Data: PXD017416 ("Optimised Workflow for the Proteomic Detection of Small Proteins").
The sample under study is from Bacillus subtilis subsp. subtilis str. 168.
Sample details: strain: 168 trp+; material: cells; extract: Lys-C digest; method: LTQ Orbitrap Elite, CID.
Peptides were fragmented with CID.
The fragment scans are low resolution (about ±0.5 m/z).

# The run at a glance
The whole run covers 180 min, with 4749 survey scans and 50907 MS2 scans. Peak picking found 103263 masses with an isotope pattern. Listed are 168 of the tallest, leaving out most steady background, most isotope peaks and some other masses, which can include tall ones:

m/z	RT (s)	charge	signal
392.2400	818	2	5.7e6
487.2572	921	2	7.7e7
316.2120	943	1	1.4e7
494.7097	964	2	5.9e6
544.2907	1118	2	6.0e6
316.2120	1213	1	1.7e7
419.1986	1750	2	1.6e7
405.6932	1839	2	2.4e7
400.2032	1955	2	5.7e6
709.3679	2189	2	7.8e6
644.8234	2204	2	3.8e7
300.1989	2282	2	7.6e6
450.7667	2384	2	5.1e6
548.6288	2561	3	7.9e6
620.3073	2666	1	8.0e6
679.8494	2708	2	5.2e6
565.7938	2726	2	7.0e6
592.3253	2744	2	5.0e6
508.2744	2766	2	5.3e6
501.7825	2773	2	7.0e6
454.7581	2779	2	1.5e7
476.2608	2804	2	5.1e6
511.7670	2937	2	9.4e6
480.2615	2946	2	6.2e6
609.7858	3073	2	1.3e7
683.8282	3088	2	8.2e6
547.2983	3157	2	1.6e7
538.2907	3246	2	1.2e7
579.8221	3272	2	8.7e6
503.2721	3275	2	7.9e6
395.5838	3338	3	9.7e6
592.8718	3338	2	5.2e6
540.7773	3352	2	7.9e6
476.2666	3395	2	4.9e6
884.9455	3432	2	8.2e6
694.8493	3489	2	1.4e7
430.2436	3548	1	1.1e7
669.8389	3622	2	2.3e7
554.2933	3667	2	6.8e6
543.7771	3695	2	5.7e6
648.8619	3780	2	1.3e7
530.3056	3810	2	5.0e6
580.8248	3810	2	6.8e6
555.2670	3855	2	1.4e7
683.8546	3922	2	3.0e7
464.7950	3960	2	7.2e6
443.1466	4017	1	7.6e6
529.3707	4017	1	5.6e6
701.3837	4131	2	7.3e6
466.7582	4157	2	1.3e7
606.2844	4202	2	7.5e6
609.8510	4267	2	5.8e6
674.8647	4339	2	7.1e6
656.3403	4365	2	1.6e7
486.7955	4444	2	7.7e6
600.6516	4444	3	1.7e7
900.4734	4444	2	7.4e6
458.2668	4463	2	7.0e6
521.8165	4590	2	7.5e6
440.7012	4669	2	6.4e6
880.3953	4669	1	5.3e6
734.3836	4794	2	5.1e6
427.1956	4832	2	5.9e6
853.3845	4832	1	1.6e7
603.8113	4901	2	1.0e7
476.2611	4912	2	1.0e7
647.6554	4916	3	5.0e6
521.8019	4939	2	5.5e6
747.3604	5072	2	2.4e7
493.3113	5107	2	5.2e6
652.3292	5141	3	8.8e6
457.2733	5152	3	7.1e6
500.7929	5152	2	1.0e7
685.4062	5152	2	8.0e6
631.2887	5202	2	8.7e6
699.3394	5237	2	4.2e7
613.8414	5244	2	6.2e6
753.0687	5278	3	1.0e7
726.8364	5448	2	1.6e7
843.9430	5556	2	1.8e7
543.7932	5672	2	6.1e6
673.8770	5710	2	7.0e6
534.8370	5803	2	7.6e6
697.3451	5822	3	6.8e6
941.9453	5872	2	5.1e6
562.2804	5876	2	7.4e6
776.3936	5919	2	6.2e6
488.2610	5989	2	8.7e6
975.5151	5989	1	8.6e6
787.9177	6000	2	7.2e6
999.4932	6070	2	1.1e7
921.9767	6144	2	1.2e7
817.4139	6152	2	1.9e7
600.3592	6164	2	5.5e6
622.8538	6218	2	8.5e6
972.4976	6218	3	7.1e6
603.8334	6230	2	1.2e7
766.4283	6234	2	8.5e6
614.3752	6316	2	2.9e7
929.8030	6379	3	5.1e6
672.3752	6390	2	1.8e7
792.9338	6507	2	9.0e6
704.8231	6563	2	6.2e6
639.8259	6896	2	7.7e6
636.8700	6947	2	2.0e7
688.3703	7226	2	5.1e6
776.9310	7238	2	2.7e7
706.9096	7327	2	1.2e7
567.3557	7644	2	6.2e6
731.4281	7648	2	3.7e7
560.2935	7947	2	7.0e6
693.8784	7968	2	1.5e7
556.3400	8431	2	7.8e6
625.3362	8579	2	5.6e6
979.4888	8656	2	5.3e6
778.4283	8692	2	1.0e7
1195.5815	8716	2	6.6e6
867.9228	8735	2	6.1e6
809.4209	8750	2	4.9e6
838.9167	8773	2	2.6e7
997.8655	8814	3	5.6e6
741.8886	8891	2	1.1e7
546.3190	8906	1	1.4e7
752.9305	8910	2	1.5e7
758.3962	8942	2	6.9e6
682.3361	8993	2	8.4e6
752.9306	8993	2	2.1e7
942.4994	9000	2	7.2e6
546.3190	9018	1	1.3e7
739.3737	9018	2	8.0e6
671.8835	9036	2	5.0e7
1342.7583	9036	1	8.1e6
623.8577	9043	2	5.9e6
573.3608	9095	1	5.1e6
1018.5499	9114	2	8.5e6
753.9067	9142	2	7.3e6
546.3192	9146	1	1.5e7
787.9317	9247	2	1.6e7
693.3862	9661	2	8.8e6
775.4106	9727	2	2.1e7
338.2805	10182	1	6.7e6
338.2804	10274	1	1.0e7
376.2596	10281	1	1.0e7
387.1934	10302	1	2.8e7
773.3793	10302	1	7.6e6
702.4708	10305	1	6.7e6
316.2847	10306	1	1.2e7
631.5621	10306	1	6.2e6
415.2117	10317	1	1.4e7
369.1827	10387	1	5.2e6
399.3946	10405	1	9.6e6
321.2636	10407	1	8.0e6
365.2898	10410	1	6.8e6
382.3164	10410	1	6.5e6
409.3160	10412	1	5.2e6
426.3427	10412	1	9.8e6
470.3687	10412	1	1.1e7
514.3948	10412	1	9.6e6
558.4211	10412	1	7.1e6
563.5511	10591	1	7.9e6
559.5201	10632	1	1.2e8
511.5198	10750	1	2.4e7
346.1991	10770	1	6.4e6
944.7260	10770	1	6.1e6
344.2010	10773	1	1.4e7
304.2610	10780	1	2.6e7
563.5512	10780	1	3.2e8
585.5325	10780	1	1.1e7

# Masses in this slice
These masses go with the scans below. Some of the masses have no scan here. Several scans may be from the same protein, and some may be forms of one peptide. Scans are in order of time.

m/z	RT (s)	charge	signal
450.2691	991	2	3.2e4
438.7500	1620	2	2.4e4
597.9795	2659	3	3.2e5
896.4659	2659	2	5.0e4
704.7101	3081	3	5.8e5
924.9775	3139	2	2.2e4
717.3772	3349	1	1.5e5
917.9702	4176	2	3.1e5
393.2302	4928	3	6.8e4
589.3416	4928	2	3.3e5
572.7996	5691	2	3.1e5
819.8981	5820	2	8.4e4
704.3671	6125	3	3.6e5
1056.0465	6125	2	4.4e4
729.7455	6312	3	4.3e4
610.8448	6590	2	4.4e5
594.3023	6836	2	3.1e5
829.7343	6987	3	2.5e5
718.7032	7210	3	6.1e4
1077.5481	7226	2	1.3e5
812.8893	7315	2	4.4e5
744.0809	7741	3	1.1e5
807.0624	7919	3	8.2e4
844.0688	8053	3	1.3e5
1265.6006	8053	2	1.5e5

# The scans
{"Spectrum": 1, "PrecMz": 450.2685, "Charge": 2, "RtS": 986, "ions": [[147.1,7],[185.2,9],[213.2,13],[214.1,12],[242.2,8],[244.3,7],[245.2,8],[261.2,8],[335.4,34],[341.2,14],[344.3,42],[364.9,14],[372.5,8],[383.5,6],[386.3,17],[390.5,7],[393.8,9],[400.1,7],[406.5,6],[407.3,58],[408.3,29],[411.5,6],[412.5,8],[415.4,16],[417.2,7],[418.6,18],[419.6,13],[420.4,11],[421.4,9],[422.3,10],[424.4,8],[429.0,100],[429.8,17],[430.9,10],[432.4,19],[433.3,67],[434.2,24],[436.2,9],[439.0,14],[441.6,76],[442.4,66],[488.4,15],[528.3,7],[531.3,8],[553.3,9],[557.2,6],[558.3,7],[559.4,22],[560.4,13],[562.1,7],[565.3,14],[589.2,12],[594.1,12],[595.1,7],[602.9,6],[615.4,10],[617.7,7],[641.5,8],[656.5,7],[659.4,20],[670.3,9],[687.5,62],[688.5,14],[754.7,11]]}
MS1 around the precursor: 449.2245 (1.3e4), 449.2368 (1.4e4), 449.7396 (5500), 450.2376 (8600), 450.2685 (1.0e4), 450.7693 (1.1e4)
Labelled peaks:
147.1	y1
185.2	a2
213.2	b2
341.2	b3
344.3	y7(2+)
393.8	y8(2+)
412.5	b4
441.6	precursor-H2O(2+)
488.4	y5
559.4	y6
687.5	y7
688.5	y7 13C
Leading candidate: LVQAGANVK - favoured

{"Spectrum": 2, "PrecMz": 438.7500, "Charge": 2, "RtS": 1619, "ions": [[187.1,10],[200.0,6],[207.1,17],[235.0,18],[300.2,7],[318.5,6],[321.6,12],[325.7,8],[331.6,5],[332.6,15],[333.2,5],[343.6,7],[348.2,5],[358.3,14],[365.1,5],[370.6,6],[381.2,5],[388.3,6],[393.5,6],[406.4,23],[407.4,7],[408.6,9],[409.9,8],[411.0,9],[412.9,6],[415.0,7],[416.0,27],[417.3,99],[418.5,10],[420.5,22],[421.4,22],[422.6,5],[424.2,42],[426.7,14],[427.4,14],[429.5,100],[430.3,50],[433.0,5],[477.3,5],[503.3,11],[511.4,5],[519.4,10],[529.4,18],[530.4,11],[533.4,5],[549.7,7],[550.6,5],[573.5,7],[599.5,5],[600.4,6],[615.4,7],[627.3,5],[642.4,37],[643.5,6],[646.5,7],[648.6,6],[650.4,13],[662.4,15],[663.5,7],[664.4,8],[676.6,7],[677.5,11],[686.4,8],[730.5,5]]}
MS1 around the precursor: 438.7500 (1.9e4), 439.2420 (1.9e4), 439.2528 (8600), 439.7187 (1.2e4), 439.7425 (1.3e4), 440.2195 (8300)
Labelled peaks:
207.1	a2
235.0	b2
348.2	b3
358.3	y3
429.5	precursor-H2O(2+)
519.4	b4
529.4	y4
642.4	y5
643.5	y5 13C
730.5	b6
Leading candidate: YALK[Carbamyl]PNK - probable
Source protein: Uncharacterized protein YjcM (yjcM, O31635)

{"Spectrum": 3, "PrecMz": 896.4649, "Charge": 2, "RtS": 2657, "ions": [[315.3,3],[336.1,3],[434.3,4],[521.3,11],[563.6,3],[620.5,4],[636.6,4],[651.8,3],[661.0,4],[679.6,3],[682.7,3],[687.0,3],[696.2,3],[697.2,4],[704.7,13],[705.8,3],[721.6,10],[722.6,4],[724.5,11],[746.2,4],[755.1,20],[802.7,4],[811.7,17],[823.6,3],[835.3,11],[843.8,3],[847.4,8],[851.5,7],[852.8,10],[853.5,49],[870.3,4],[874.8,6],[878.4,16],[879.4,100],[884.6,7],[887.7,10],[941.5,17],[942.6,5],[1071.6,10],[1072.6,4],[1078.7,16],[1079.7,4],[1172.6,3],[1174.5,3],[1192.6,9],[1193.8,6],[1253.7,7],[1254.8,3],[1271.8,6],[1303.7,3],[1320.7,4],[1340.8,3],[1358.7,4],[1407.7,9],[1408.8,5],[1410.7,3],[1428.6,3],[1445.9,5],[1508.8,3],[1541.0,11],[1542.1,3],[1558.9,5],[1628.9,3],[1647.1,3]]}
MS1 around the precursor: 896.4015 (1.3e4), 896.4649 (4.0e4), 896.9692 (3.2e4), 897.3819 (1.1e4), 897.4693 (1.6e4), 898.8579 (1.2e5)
Labelled peaks:
434.3	y4
521.3	y5
620.5	y6
661.0	y12(2+)
704.7	y13(2+)
721.6	y7
722.6	y7 13C
755.1	y14(2+)
811.7	y15(2+)
851.5	b8
884.6	y8
887.7	precursor-H2O(2+)
941.5	y9
942.6	y9 13C
1071.6	b10
1072.6	b10 13C
1078.7	y10
1079.7	y10 13C
1172.6	b11
1192.6	y11
1193.8	y11 13C
1253.7	b12-H2O
1271.8	b12
1303.7	y12-NH3
1320.7	y12
1340.8	b13-H2O
1358.7	b13
1407.7	y13
1408.8	y13 13C
1428.6	b14-NH3
1445.9	b14
1508.8	y14
1541.0	b15-H2O
1542.1	b15-H2O 13C
1558.9	b15
1628.9	b16-NH3
Leading candidate: VALTSQNHGYTVSSISK - secure
Source protein: Carbamoyl phosphate synthase pyrimidine-specific small chain (pyrAA, P25993)

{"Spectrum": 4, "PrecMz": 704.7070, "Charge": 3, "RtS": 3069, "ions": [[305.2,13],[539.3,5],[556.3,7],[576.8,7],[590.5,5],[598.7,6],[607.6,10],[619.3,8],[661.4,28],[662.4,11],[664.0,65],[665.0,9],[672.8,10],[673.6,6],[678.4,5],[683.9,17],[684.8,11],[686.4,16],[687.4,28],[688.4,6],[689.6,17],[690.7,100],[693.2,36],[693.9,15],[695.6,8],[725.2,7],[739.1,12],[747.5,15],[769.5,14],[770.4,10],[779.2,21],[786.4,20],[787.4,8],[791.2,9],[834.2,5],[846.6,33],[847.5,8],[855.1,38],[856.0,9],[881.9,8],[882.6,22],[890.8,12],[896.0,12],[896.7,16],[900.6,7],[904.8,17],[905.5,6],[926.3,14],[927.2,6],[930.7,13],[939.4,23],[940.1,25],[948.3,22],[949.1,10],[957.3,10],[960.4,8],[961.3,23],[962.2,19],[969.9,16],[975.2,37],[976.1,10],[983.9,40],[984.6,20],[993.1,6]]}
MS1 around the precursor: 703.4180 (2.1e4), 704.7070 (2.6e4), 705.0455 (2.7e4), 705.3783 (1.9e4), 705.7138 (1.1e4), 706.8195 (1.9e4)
Labelled peaks:
305.2	y3
539.3	b4-NH3
556.3	b4
576.8	b9(2+)
607.6	y11(2+)
619.3	y6
664.0	y12(2+)
747.5	b12(2+)
779.2	y14(2+)
786.4	b6
787.4	b6 13C
791.2	b13(2+)
846.6	y8
847.5	y8 13C
855.1	b14(2+)
900.6	y16(2+)
904.8	b15(2+)
948.3	b16(2+) or y17-H2O(2+)
957.3	y17(2+)
960.4	y9
983.9	b17(2+)
Leading candidate: [Carbamyl]-RLNETELPRNQVSQVSAK - favoured
Source protein: Carbamoyl phosphate synthase pyrimidine-specific small chain (pyrAA, P25993), if the peptide is right

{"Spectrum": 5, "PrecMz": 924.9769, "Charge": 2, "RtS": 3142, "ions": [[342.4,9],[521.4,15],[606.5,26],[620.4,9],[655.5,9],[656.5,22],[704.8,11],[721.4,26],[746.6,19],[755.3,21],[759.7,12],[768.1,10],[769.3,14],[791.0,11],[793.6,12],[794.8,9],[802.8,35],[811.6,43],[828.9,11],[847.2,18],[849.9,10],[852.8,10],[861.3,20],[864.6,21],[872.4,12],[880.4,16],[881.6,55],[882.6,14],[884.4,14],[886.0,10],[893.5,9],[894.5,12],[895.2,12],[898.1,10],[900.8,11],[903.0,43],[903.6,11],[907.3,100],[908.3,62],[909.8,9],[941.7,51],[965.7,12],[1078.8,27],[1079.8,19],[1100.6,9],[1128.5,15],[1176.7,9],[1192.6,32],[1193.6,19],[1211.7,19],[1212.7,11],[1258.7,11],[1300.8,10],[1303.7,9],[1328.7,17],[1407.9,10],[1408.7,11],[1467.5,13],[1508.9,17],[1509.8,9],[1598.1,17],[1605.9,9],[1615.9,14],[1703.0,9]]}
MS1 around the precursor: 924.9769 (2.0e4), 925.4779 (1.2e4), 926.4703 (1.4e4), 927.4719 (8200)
Against scan 3, this peptide measures about 57.02 Da heavier. Shared peaks include scan 3's y8, y9, y10, y11, y13, y14, y14(2+) and y15(2+). Shifted by that mass: that scan's b10 to 1128.5, b12 to 1328.7, b15 to 1615.9.
Labelled peaks:
521.4	y5
620.4	y6
721.4	y7
755.3	y14(2+)
802.8	y15-H2O(2+)
811.6	y15(2+)
847.2	y16(2+)
884.4	y8
941.7	y9
965.7	b9
1078.8	y10
1079.8	y10 13C
1128.5	b10
1192.6	y11
1193.6	y11 13C
1211.7	b11-H2O
1212.7	b11-H2O 13C
1303.7	y12-NH3
1328.7	b12
1407.9	y13
1408.7	y13 13C
1508.9	y14
1509.8	y14 13C
1615.9	b15
1703.0	b16
Leading candidate: [Carbamidomethyl]-VALTSQNHGYTVSSISK - probable
Source protein: Carbamoyl phosphate synthase pyrimidine-specific small chain (pyrAA, P25993)

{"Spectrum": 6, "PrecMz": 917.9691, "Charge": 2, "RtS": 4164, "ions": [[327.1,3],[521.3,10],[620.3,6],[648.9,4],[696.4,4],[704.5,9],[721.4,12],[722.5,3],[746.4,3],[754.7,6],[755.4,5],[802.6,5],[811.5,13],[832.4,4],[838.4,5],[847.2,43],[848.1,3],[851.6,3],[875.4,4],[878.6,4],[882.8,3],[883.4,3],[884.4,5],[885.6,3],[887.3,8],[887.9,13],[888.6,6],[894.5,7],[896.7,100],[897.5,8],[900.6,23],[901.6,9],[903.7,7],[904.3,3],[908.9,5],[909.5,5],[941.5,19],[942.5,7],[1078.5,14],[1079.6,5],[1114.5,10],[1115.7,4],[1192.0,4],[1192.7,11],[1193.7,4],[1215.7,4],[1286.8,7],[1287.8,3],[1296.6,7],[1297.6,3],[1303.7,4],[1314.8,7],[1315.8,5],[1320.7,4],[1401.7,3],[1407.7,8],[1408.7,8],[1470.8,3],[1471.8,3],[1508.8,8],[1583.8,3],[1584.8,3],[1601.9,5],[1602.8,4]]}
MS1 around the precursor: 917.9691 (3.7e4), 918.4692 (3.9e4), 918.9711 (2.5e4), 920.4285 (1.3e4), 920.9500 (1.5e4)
Compared with scan 5, this peptide measures about 14.02 Da lighter. Shared peaks include that scan's y8, y9, y10, y11, y13, y14, y15(2+) and y16(2+). Shifted by that mass: that scan's b10 to 1114.5, b12 to 1314.8, b15 to 1601.9.
Labelled peaks:
327.1	b3
521.3	y5
620.3	y6
704.5	y13(2+)
721.4	y7
722.5	y7 13C
811.5	y15(2+)
847.2	y16(2+)
884.4	y8
885.6	y8 13C
894.5	b8
941.5	y9
942.5	y9 13C
1078.5	y10
1079.6	y10 13C
1114.5	b10
1115.7	b10 13C
1192.7	y11
1193.7	y11 13C
1215.7	b11
1296.6	b12-H2O
1303.7	y12-NH3
1314.8	b12
1315.8	b12 13C
1320.7	y12
1401.7	b13
1407.7	y13
1408.7	y13 13C
1470.8	b14-H2O
1471.8	b14-NH3
1508.8	y14
1583.8	b15-H2O
1601.9	b15
1602.8	b15 13C
Leading candidate: [Carbamyl]-VALTSQNHGYTVSSISK - probable
Source protein: Carbamoyl phosphate synthase pyrimidine-specific small chain (pyrAA, P25993)

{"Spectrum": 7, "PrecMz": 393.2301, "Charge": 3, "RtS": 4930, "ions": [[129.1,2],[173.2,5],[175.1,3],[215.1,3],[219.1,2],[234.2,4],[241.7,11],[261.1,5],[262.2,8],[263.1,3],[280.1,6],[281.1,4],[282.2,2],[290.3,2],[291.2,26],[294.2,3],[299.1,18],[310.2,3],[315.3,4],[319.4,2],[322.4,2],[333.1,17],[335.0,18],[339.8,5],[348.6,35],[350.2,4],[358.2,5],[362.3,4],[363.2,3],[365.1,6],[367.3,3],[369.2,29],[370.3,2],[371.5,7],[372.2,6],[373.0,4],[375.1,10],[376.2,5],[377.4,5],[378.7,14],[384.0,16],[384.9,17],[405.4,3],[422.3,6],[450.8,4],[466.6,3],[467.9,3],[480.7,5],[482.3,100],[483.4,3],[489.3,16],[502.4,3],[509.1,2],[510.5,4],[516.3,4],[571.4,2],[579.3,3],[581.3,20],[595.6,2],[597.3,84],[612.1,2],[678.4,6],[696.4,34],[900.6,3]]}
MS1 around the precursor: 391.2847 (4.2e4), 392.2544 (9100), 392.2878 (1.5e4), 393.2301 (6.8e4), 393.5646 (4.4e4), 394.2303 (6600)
Labelled peaks:
241.7	b4(2+) or y4(2+)
291.2	b5(2+)
299.1	y5(2+)
335.0	y3
348.6	y6(2+) or b6(2+)
369.2	b3
370.3	b3 13C
405.4	y7(2+)
422.3	b7(2+)
450.8	b8(2+)
482.3	y4 or b4
516.3	b9(2+)
581.3	b5
597.3	y5
696.4	y6 or b6
900.6	b8
Leading candidate: RIVLVDFGMK - secure
Source protein: Carbamoyl phosphate synthase pyrimidine-specific small chain (pyrAA, P25993)

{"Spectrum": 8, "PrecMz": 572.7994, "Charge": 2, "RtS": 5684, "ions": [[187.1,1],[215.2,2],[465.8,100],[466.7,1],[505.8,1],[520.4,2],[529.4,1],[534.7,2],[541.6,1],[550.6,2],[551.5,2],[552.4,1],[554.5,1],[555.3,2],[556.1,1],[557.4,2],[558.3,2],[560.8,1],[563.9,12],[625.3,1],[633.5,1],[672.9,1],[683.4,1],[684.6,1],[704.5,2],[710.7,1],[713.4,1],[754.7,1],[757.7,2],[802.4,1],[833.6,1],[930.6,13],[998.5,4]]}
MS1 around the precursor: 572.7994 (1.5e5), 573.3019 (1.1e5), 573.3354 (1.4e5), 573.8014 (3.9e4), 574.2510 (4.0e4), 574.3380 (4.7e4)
Labelled peaks:
465.8	y8(2+)
563.9	precursor-H2O(2+)
930.6	y8
998.5	b9
Leading candidate: DVPEAIEMIK - secure
Source protein: Carbamoyl phosphate synthase pyrimidine-specific small chain (pyrAA, P25993)

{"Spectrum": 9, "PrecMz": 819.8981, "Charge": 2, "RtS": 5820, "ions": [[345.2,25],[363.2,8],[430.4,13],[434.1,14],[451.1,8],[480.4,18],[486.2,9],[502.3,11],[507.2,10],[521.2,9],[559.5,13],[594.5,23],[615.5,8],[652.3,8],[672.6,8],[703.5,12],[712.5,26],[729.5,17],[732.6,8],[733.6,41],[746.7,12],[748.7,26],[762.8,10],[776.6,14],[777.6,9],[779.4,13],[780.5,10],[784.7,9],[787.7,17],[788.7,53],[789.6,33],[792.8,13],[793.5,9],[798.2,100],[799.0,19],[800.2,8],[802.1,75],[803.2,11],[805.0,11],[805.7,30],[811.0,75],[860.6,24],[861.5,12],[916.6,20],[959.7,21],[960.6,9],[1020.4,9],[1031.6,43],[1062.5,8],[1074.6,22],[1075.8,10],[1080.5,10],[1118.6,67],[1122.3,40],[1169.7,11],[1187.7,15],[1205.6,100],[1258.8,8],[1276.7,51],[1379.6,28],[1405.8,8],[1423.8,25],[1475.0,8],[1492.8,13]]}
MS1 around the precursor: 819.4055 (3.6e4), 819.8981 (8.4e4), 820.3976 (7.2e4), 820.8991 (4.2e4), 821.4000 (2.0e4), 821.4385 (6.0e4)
Labelled peaks:
345.2	b3-H2O
363.2	b3
430.4	y4
434.1	b4
521.2	b5
559.5	y5
672.6	y6
712.5	y13(2+)
811.0	precursor-H2O(2+)
916.6	y8
1031.6	y9
1062.5	b10-H2O
1080.5	b10
1118.6	y10
1205.6	y11
1276.7	y12
1379.6	b13
1405.8	y13-H2O
1423.8	y13
1492.8	b14
Leading candidate: [Carbamidomethyl]-GTFASSDEDIEAVLK - favoured
Source protein: Carbamoyl phosphate synthase pyrimidine-specific small chain (pyrAA, P25993), if the peptide is right

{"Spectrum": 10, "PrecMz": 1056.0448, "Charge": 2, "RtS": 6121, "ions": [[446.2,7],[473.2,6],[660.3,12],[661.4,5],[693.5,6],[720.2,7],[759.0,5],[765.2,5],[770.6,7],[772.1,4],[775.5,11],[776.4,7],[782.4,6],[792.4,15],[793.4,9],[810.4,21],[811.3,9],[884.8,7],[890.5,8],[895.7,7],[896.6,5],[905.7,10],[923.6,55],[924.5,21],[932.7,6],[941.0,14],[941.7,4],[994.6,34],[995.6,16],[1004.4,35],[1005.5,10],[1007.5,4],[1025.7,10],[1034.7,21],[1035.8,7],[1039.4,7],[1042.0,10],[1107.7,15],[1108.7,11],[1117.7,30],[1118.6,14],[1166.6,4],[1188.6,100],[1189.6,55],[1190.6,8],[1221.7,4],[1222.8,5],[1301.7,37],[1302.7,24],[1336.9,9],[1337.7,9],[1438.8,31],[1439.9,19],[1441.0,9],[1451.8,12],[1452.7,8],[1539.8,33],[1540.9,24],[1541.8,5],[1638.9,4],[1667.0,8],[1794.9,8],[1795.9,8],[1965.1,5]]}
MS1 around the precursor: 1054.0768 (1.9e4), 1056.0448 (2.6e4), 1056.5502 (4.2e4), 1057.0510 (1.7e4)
Labelled peaks:
446.2	y4
473.2	b4
660.3	y6
661.4	y6 13C
720.2	y13(2+)
770.6	y14(2+)
775.5	y7
776.4	y7 13C
782.4	a7
792.4	b7-H2O
793.4	b7-H2O 13C
810.4	b7
811.3	b7 13C
884.8	y16(2+)
890.5	y8
895.7	a8
905.7	b8-H2O
923.6	b8
924.5	b8 13C
941.0	y17(2+)
994.6	b9
995.6	b9 13C
1004.4	y9
1005.5	y9 13C
1107.7	b10
1108.7	b10 13C
1117.7	y10
1118.6	y10 13C
1188.6	y11
1189.6	y11 13C
1221.7	b11
1301.7	y12
1302.7	y12 13C
1336.9	b12
1337.7	b12 13C
1438.8	y13
1439.9	y13 13C
1451.8	b13
1452.7	b13 13C
1539.8	y14
1540.9	y14 13C
1638.9	y15
1794.9	b16
1795.9	b16 13C
1965.1	b18
Leading candidate: TELEVTHIAINDDTIEGLK - secure
Source protein: Carbamoyl phosphate synthase pyrimidine-specific small chain (pyrAA, P25993)

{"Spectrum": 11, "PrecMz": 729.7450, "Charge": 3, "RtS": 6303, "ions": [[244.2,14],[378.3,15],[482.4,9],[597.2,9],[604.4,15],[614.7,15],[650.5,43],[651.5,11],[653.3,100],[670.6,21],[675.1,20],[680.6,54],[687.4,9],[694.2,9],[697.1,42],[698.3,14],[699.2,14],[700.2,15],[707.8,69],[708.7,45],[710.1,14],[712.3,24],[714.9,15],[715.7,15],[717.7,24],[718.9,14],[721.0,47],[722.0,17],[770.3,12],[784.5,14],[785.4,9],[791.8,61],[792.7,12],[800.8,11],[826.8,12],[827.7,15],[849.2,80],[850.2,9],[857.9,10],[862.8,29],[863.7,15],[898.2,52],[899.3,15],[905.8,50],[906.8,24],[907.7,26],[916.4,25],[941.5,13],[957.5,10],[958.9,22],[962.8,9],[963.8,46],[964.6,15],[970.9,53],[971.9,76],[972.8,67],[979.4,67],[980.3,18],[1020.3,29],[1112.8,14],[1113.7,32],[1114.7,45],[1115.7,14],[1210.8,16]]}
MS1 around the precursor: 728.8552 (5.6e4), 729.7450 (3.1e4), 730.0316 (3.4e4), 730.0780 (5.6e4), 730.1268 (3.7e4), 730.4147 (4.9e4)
Labelled peaks:
244.2	y2
378.3	b3
614.7	y11(2+)
653.3	y17(3+)
697.1	y18(3+)
791.8	y14(2+)
849.2	y15(2+)
905.8	y16(2+)
916.4	b16(2+)
979.4	y17(2+)
1113.7	y10
Leading candidate: VMFIDKPENLSRVITSIPK - probable
Source protein: Putative phosphatase YxeH (yxeH, P54947)

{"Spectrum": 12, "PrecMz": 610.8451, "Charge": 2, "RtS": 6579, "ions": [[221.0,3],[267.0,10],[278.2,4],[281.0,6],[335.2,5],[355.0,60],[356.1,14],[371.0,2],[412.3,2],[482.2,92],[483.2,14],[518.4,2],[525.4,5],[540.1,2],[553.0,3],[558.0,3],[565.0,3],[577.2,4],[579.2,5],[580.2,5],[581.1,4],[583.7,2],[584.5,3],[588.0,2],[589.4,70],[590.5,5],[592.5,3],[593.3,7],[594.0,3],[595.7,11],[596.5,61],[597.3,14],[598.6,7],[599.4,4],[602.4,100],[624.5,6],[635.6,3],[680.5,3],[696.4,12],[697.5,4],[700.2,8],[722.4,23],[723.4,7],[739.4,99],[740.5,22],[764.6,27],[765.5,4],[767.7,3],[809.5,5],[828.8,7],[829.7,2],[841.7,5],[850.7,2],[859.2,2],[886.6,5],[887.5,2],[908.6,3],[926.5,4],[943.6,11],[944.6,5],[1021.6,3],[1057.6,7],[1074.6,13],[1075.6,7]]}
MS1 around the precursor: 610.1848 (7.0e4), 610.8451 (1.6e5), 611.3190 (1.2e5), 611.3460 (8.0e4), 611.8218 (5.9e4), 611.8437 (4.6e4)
Against scan 7, this peptide measures about 43.01 Da heavier. Shared peaks include scan 7's y3 and y5. Shifted by that mass: that scan's b3 to 412.3, b5 to 624.5, b8 to 943.6.
Labelled peaks:
278.2	y2
335.2	y3
412.3	b3
482.2	y4
483.2	y4 13C
525.4	b4
579.2	y5-H2O
596.5	a5
597.3	y5
624.5	b5
696.4	y6
697.5	y6 13C
722.4	b6-NH3
723.4	b6-NH3 13C
739.4	b6
740.5	b6 13C
809.5	y7
886.6	b7
887.5	b7 13C
908.6	y8
926.5	b8-NH3
943.6	b8
944.6	b8 13C
1021.6	y9
1057.6	b9-NH3
1074.6	b9
1075.6	b9 13C
Leading candidate: [Carbamyl]-RIVLVDFGMK - favoured
Source protein: Carbamoyl phosphate synthase pyrimidine-specific small chain (pyrAA, P25993), if the peptide is right

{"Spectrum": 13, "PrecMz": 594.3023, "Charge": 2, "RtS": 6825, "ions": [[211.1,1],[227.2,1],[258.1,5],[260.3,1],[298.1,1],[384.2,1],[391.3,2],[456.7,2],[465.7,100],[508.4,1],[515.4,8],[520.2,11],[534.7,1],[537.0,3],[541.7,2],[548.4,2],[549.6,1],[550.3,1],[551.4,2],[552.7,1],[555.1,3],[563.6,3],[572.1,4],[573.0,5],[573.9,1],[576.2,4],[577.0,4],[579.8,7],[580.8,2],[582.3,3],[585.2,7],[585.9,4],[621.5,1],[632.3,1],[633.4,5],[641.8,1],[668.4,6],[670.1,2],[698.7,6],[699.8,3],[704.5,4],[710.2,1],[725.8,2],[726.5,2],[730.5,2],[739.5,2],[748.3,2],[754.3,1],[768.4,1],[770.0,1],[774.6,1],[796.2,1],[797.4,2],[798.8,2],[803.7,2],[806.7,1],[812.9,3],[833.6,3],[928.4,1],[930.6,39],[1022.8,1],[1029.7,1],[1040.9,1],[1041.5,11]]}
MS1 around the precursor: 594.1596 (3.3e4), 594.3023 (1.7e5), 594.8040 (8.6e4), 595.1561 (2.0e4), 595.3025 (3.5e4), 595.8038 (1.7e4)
Compared with scan 8, the neutral mass is about 43.01 Da heavier. The peaks in common include that scan's y8 and y8(2+). Shifted by that mass: that scan's b9 to 1041.5.
Labelled peaks:
258.1	b2
391.3	y3
465.7	y8(2+)
515.4	y9(2+)
520.2	y4
633.4	y5
668.4	b6
704.5	y6
797.4	b7
833.6	y7
930.6	y8
1041.5	b9
Leading candidate: [Carbamyl]-DVPEAIEMIK - probable
Source protein: Carbamoyl phosphate synthase pyrimidine-specific small chain (pyrAA, P25993)

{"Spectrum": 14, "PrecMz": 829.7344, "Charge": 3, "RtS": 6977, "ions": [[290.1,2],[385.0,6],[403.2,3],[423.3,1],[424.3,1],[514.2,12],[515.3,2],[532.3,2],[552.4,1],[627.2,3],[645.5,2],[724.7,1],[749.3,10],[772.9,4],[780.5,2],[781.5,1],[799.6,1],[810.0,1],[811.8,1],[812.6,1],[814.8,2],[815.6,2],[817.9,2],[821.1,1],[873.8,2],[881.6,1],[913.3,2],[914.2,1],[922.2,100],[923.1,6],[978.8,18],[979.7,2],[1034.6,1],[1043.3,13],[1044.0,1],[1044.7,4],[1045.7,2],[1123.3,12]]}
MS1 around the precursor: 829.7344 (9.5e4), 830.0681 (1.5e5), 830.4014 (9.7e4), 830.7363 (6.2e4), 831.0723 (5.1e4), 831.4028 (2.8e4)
Labelled peaks:
403.2	b3
514.2	b4-H2O or y8-H2O(2+)
645.5	b5
749.3	y18(3+)
772.9	y12(2+)
922.2	y15(2+)
978.8	y16(2+)
1043.3	y17(2+)
1044.7	y8
1045.7	y8 13C
1123.3	y18(2+)
Leading candidate: ELC[Carbamidomethyl]ELPSNWRSAYTLDEYLK - secure
Source protein: Carbamoyl phosphate synthase pyrimidine-specific small chain (pyrAA, P25993)

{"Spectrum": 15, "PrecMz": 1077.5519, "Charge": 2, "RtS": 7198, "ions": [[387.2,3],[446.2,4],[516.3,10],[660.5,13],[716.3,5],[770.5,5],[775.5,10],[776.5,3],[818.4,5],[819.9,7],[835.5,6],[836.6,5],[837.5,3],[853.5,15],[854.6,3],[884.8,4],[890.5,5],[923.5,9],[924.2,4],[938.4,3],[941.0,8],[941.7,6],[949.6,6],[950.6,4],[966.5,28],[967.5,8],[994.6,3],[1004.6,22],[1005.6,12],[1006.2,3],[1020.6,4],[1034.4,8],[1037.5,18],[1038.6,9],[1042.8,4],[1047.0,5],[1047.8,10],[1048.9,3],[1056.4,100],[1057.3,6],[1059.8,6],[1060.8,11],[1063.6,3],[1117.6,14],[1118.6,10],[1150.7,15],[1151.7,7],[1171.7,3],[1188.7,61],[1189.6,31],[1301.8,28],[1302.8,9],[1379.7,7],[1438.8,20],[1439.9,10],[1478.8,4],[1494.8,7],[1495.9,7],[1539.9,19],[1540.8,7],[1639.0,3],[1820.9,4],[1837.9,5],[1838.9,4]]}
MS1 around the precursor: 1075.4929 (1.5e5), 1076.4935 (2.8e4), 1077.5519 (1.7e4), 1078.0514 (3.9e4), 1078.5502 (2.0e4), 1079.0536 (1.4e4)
Relative to scan 10, this peptide measures about 43.01 Da heavier. Recurring here: that scan's y11, y12, y13, y14, y14(2+), y15, y16(2+) and y17(2+). Shifted by that mass: that scan's b4 to 516.3, b7 to 853.5, b8 to 966.5, b9 to 1037.5, b10 to 1150.7.
Labelled peaks:
387.2	b3
446.2	y4
516.3	b4
660.5	y6
716.3	b6
770.5	y14(2+)
775.5	y7
776.5	y7 13C
819.9	y15(2+)
835.5	b7-H2O
853.5	b7
854.6	b7 13C
884.8	y16(2+)
890.5	y8
941.0	y17(2+)
966.5	b8
967.5	b8 13C
1004.6	y9
1005.6	y9 13C
1020.6	b9-NH3
1037.5	b9
1038.6	b9 13C
1117.6	y10
1118.6	y10 13C
1150.7	b10
1151.7	b10 13C
1171.7	y11-NH3
1188.7	y11
1189.6	y11 13C
1301.8	y12
1302.8	y12 13C
1379.7	b12
1438.8	y13
1439.9	y13 13C
1494.8	b13
1495.9	b13 13C
1539.9	y14
1540.8	y14 13C
1639.0	y15
1820.9	b16-NH3
1837.9	b16
1838.9	b16 13C
Leading candidate: [Carbamyl]-TELEVTHIAINDDTIEGLK - probable
Source protein: Carbamoyl phosphate synthase pyrimidine-specific small chain (pyrAA, P25993)

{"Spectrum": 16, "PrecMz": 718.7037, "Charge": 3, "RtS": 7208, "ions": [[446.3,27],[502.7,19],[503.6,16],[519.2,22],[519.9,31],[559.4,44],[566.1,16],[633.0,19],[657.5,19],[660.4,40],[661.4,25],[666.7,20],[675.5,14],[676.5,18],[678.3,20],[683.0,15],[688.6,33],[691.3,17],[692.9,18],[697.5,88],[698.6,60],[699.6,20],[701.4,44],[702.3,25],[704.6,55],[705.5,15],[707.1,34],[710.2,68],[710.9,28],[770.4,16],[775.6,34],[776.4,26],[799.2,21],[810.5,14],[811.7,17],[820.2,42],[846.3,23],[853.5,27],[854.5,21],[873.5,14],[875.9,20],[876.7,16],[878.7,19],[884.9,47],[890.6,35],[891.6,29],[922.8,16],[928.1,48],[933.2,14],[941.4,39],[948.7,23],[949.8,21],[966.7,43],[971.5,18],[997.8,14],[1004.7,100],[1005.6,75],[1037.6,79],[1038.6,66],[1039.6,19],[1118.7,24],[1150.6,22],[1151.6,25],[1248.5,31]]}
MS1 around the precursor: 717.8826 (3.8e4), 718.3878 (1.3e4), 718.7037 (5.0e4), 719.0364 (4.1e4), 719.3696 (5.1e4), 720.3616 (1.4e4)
Same neutral mass as scan 15, at another charge and at about the same time. The peaks in common include scan 15's y4, y6, y7, y8, y14(2+), y15(2+), y16(2+) and y17(2+).
Labelled peaks:
446.3	y4
502.7	y9(2+)
519.2	b9(2+)
559.4	y5
633.0	b11(2+)
660.4	y6
770.4	y14(2+)
775.6	y7
820.2	y15(2+)
853.5	b7
873.5	y8-NH3
884.9	y16(2+)
890.6	y8
941.4	y17(2+)
966.7	b8
1004.7	b18(2+) or y9
1037.6	b9
1038.6	b9 13C
1150.6	b10
Leading candidate: [Carbamyl]-TELEVTHIAINDDTIEGLK - uncertain
Source protein: Carbamoyl phosphate synthase pyrimidine-specific small chain (pyrAA, P25993), if the peptide is right

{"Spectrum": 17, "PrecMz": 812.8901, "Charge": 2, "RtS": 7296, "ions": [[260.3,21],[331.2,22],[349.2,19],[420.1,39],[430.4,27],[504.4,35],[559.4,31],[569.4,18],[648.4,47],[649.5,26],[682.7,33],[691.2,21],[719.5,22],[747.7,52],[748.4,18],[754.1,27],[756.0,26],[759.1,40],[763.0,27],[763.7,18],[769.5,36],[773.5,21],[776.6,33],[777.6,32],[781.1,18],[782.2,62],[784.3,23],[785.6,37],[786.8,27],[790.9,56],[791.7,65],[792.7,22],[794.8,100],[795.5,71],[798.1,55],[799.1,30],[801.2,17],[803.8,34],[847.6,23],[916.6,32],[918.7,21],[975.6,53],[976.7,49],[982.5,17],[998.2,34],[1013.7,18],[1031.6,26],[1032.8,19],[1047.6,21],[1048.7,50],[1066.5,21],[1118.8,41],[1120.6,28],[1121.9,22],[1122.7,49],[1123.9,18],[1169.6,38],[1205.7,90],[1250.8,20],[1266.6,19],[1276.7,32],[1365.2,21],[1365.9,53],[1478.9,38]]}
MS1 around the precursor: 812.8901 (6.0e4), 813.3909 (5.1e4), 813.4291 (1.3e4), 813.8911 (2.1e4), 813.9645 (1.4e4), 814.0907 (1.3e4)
Labelled peaks:
260.3	y2
331.2	b3-H2O
349.2	b3
430.4	y4
559.4	y5
754.1	y14-H2O(2+)
763.0	y14(2+)
803.8	precursor-H2O(2+)
916.6	y8
1013.7	y9-H2O
1031.6	y9
1032.8	y9 13C
1066.5	b10
1118.8	y10
1205.7	y11
1266.6	b12
1276.7	y12
1365.9	b13
1478.9	b14
Leading candidate: [Carbamyl]-GTFASSDEDIEAVLK - probable
Source protein: Carbamoyl phosphate synthase pyrimidine-specific small chain (pyrAA, P25993)

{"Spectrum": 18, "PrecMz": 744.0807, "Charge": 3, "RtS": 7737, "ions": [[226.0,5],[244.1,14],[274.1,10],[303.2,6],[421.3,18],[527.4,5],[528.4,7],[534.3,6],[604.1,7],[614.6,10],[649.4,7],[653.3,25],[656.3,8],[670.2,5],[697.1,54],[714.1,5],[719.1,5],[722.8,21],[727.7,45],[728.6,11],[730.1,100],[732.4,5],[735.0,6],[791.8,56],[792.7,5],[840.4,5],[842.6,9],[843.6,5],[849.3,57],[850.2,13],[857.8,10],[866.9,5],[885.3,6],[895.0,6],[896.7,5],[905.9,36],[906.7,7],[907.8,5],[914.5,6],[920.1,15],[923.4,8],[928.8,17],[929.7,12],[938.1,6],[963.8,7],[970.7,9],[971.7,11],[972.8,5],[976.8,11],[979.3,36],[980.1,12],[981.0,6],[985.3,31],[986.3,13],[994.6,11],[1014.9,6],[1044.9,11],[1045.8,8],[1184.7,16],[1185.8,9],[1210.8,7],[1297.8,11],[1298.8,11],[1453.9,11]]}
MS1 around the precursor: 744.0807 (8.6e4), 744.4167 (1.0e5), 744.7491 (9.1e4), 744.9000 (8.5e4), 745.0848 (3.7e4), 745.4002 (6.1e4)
Relative to scan 11, this peptide measures about 43.01 Da heavier. Recurring here: that scan's y2, y11(2+), y14(2+), y15(2+), y16(2+), y17(2+), y17(3+) and y18(3+). Shifted by that mass: that scan's b3 to 421.3.
Labelled peaks:
244.1	y2
274.1	b2
421.3	b3
527.4	y5-H2O
534.3	b4
604.1	y16(3+)
614.6	y11(2+)
649.4	b5
653.3	y17(3+)
697.1	y18(3+)
727.7	y13(2+)
791.8	y14(2+)
849.3	y15(2+)
905.9	y16(2+)
979.3	y17(2+)
985.3	b17-H2O(2+) or b8-H2O
1044.9	y18(2+)
1210.8	y11-NH3
1453.9	y13
Leading candidate: [Carbamyl]-VMFIDKPENLSRVITSIPK - favoured
Source protein: Putative phosphatase YxeH (yxeH, P54947), if the peptide is right

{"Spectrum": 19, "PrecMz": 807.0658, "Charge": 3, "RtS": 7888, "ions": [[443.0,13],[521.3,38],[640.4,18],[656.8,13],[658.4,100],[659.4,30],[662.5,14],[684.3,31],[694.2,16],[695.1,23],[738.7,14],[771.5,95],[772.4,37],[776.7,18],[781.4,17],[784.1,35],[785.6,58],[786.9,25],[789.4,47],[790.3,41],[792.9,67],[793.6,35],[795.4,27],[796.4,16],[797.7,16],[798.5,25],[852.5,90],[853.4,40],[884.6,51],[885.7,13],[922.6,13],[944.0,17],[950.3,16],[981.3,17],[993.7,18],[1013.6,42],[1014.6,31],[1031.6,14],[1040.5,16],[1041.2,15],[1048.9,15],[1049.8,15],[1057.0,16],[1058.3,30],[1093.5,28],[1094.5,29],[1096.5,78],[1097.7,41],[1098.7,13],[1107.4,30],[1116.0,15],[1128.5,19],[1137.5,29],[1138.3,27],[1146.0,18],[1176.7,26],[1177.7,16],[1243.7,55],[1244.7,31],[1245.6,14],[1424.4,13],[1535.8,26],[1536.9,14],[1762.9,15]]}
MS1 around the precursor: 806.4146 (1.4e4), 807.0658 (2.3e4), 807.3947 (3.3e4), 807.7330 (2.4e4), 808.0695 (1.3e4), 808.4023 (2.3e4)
Labelled peaks:
443.0	y8(2+)
521.3	y5
640.4	y6-H2O
658.4	y6
659.4	y6 13C
662.5	y11(2+)
695.1	b11-H2O(2+)
738.7	y19(3+)
771.5	y7
772.4	y7 13C
781.4	b6
852.5	b7
853.4	b7 13C
884.6	y8
885.7	y8 13C
950.3	b15(2+)
993.7	b16(2+)
1013.6	y9
1014.6	y9 13C
1057.0	y18(2+)
1058.3	b17(2+)
1093.5	b18(2+)
1096.5	b9
1107.4	y19(2+)
1137.5	b19(2+)
1176.7	y10
1177.7	y10 13C
1243.7	b10
1244.7	b10 13C
1535.8	b12
1536.9	b12 13C
Leading candidate: [Carbamyl]-YTMVRSAPFFYEILHSEASK - favoured
Source protein: Putative phosphatase YxeH (yxeH, P54947), if the peptide is right

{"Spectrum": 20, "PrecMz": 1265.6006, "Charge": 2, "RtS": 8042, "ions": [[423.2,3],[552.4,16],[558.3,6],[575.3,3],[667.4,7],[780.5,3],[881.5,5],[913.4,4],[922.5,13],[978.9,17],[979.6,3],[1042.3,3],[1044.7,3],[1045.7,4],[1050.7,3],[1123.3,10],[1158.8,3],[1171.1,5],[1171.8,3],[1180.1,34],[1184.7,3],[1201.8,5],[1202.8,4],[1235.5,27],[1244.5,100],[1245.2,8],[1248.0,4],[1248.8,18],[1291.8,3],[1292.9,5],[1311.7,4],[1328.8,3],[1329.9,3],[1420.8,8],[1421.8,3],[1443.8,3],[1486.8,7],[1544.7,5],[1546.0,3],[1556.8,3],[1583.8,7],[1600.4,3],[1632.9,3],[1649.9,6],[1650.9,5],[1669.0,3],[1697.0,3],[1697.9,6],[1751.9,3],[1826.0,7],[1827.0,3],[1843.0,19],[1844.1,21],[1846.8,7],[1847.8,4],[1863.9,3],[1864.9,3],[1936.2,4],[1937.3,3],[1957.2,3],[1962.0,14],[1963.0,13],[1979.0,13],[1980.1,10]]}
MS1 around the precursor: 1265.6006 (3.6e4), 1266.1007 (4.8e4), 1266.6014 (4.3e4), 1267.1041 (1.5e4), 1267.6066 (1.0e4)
Compared with scan 14, the neutral mass is about 43.01 Da heavier. Shared peaks include that scan's y8, y16(2+) and y18(2+).
Labelled peaks:
423.2	y3
552.4	y4
558.3	b4-NH3
575.3	b4
667.4	y5
780.5	y6
881.5	y7
978.9	y16(2+)
1044.7	y8
1123.3	y18(2+)
1180.1	y19(2+)
1184.7	y10-H2O
1311.7	b10-NH3
1328.8	b10
1329.9	b10 13C
1486.8	b12
1544.7	y12
1632.9	b13-NH3
1649.9	b13
1650.9	b13 13C
1826.0	y15-NH3
1827.0	y15-NH3 13C
1843.0	y15
1844.1	y15 13C
1863.9	b15
1864.9	b15 13C
1962.0	b16-NH3
1963.0	b16-NH3 13C
1979.0	b16
1980.1	b16 13C
Leading candidate: [Carbamyl]-ELC[Carbamidomethyl]ELPSNWRSAYTLDEYLK - probable
Source protein: Carbamoyl phosphate synthase pyrimidine-specific small chain (pyrAA, P25993)

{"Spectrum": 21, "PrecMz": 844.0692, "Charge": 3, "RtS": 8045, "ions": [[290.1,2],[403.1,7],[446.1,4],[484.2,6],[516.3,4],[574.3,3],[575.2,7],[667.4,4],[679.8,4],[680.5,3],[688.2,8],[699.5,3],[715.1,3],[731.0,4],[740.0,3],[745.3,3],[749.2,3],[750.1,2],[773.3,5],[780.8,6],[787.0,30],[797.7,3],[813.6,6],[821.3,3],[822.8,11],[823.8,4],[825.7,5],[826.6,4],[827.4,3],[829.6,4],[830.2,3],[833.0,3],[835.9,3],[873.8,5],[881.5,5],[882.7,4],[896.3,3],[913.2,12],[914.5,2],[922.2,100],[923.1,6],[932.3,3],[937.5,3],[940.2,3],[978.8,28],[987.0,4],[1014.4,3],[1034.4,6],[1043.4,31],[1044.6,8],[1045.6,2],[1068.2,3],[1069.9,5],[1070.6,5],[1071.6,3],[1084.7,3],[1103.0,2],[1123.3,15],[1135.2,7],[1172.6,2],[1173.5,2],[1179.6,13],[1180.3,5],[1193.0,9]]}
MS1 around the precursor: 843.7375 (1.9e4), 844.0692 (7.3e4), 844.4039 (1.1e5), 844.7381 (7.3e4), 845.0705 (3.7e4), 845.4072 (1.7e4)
The same neutral mass as scan 20, at another charge and at about the same time. The peaks in common include scan 20's b4, y5, y7, y16(2+), y18(2+) and y19(2+).
Labelled peaks:
575.2	b4
667.4	y5
688.2	b5
787.0	y19(3+)
830.2	y13(2+)
881.5	y7
913.2	y15-H2O(2+)
922.2	y15(2+)
978.8	y16(2+)
1043.4	y17(2+)
1123.3	y18(2+)
1172.6	b9
1179.6	y19(2+)
1193.0	b19(2+)
Leading candidate: [Carbamyl]-ELC[Carbamidomethyl]ELPSNWRSAYTLDEYLK - probable
Source protein: Carbamoyl phosphate synthase pyrimidine-specific small chain (pyrAA, P25993)

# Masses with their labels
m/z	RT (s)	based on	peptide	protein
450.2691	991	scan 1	LVQAGANVK (uncertain)	-
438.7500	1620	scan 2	YALK[Carbamyl]PNK	yjcM
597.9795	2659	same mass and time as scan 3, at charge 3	VALTSQNHGYTVSSISK	pyrAA
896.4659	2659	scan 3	VALTSQNHGYTVSSISK	pyrAA
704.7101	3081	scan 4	[Carbamyl]-RLNETELPRNQVSQVSAK (uncertain)	pyrAA, if the peptide is right
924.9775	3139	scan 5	[Carbamidomethyl]-VALTSQNHGYTVSSISK	pyrAA
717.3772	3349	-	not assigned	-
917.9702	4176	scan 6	[Carbamyl]-VALTSQNHGYTVSSISK	pyrAA
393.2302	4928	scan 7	RIVLVDFGMK	pyrAA
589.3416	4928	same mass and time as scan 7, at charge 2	RIVLVDFGMK	pyrAA
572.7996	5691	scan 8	DVPEAIEMIK	pyrAA
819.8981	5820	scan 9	[Carbamidomethyl]-GTFASSDEDIEAVLK (uncertain)	pyrAA, if the peptide is right
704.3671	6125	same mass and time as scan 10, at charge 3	TELEVTHIAINDDTIEGLK	pyrAA
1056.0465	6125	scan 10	TELEVTHIAINDDTIEGLK	pyrAA
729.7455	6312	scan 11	VMFIDKPENLSRVITSIPK	yxeH
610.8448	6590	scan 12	[Carbamyl]-RIVLVDFGMK (uncertain)	pyrAA, if the peptide is right
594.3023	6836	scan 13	[Carbamyl]-DVPEAIEMIK	pyrAA
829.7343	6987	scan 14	ELC[Carbamidomethyl]ELPSNWRSAYTLDEYLK	pyrAA
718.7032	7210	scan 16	[Carbamyl]-TELEVTHIAINDDTIEGLK (uncertain)	pyrAA, if the peptide is right
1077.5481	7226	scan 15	[Carbamyl]-TELEVTHIAINDDTIEGLK	pyrAA
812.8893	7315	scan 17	[Carbamyl]-GTFASSDEDIEAVLK	pyrAA
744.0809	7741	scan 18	[Carbamyl]-VMFIDKPENLSRVITSIPK (uncertain)	yxeH, if the peptide is right
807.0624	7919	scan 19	[Carbamyl]-YTMVRSAPFFYEILHSEASK (uncertain)	yxeH, if the peptide is right
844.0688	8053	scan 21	[Carbamyl]-ELC[Carbamidomethyl]ELPSNWRSAYTLDEYLK	pyrAA
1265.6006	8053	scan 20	[Carbamyl]-ELC[Carbamidomethyl]ELPSNWRSAYTLDEYLK	pyrAA

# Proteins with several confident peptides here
- Scans 3, 5, 6, 7, 8, 10, 13, 14, 15, 17, 20 and 21: 6 peptides of Carbamoyl phosphate synthase pyrimidine-specific small chain (pyrAA, P25993). These scans cover residues 82-101, 128-142, 171-180, 225-234 and 282-317 of its 364 residues. Scans 4, 9, 12 and 16 may belong here too.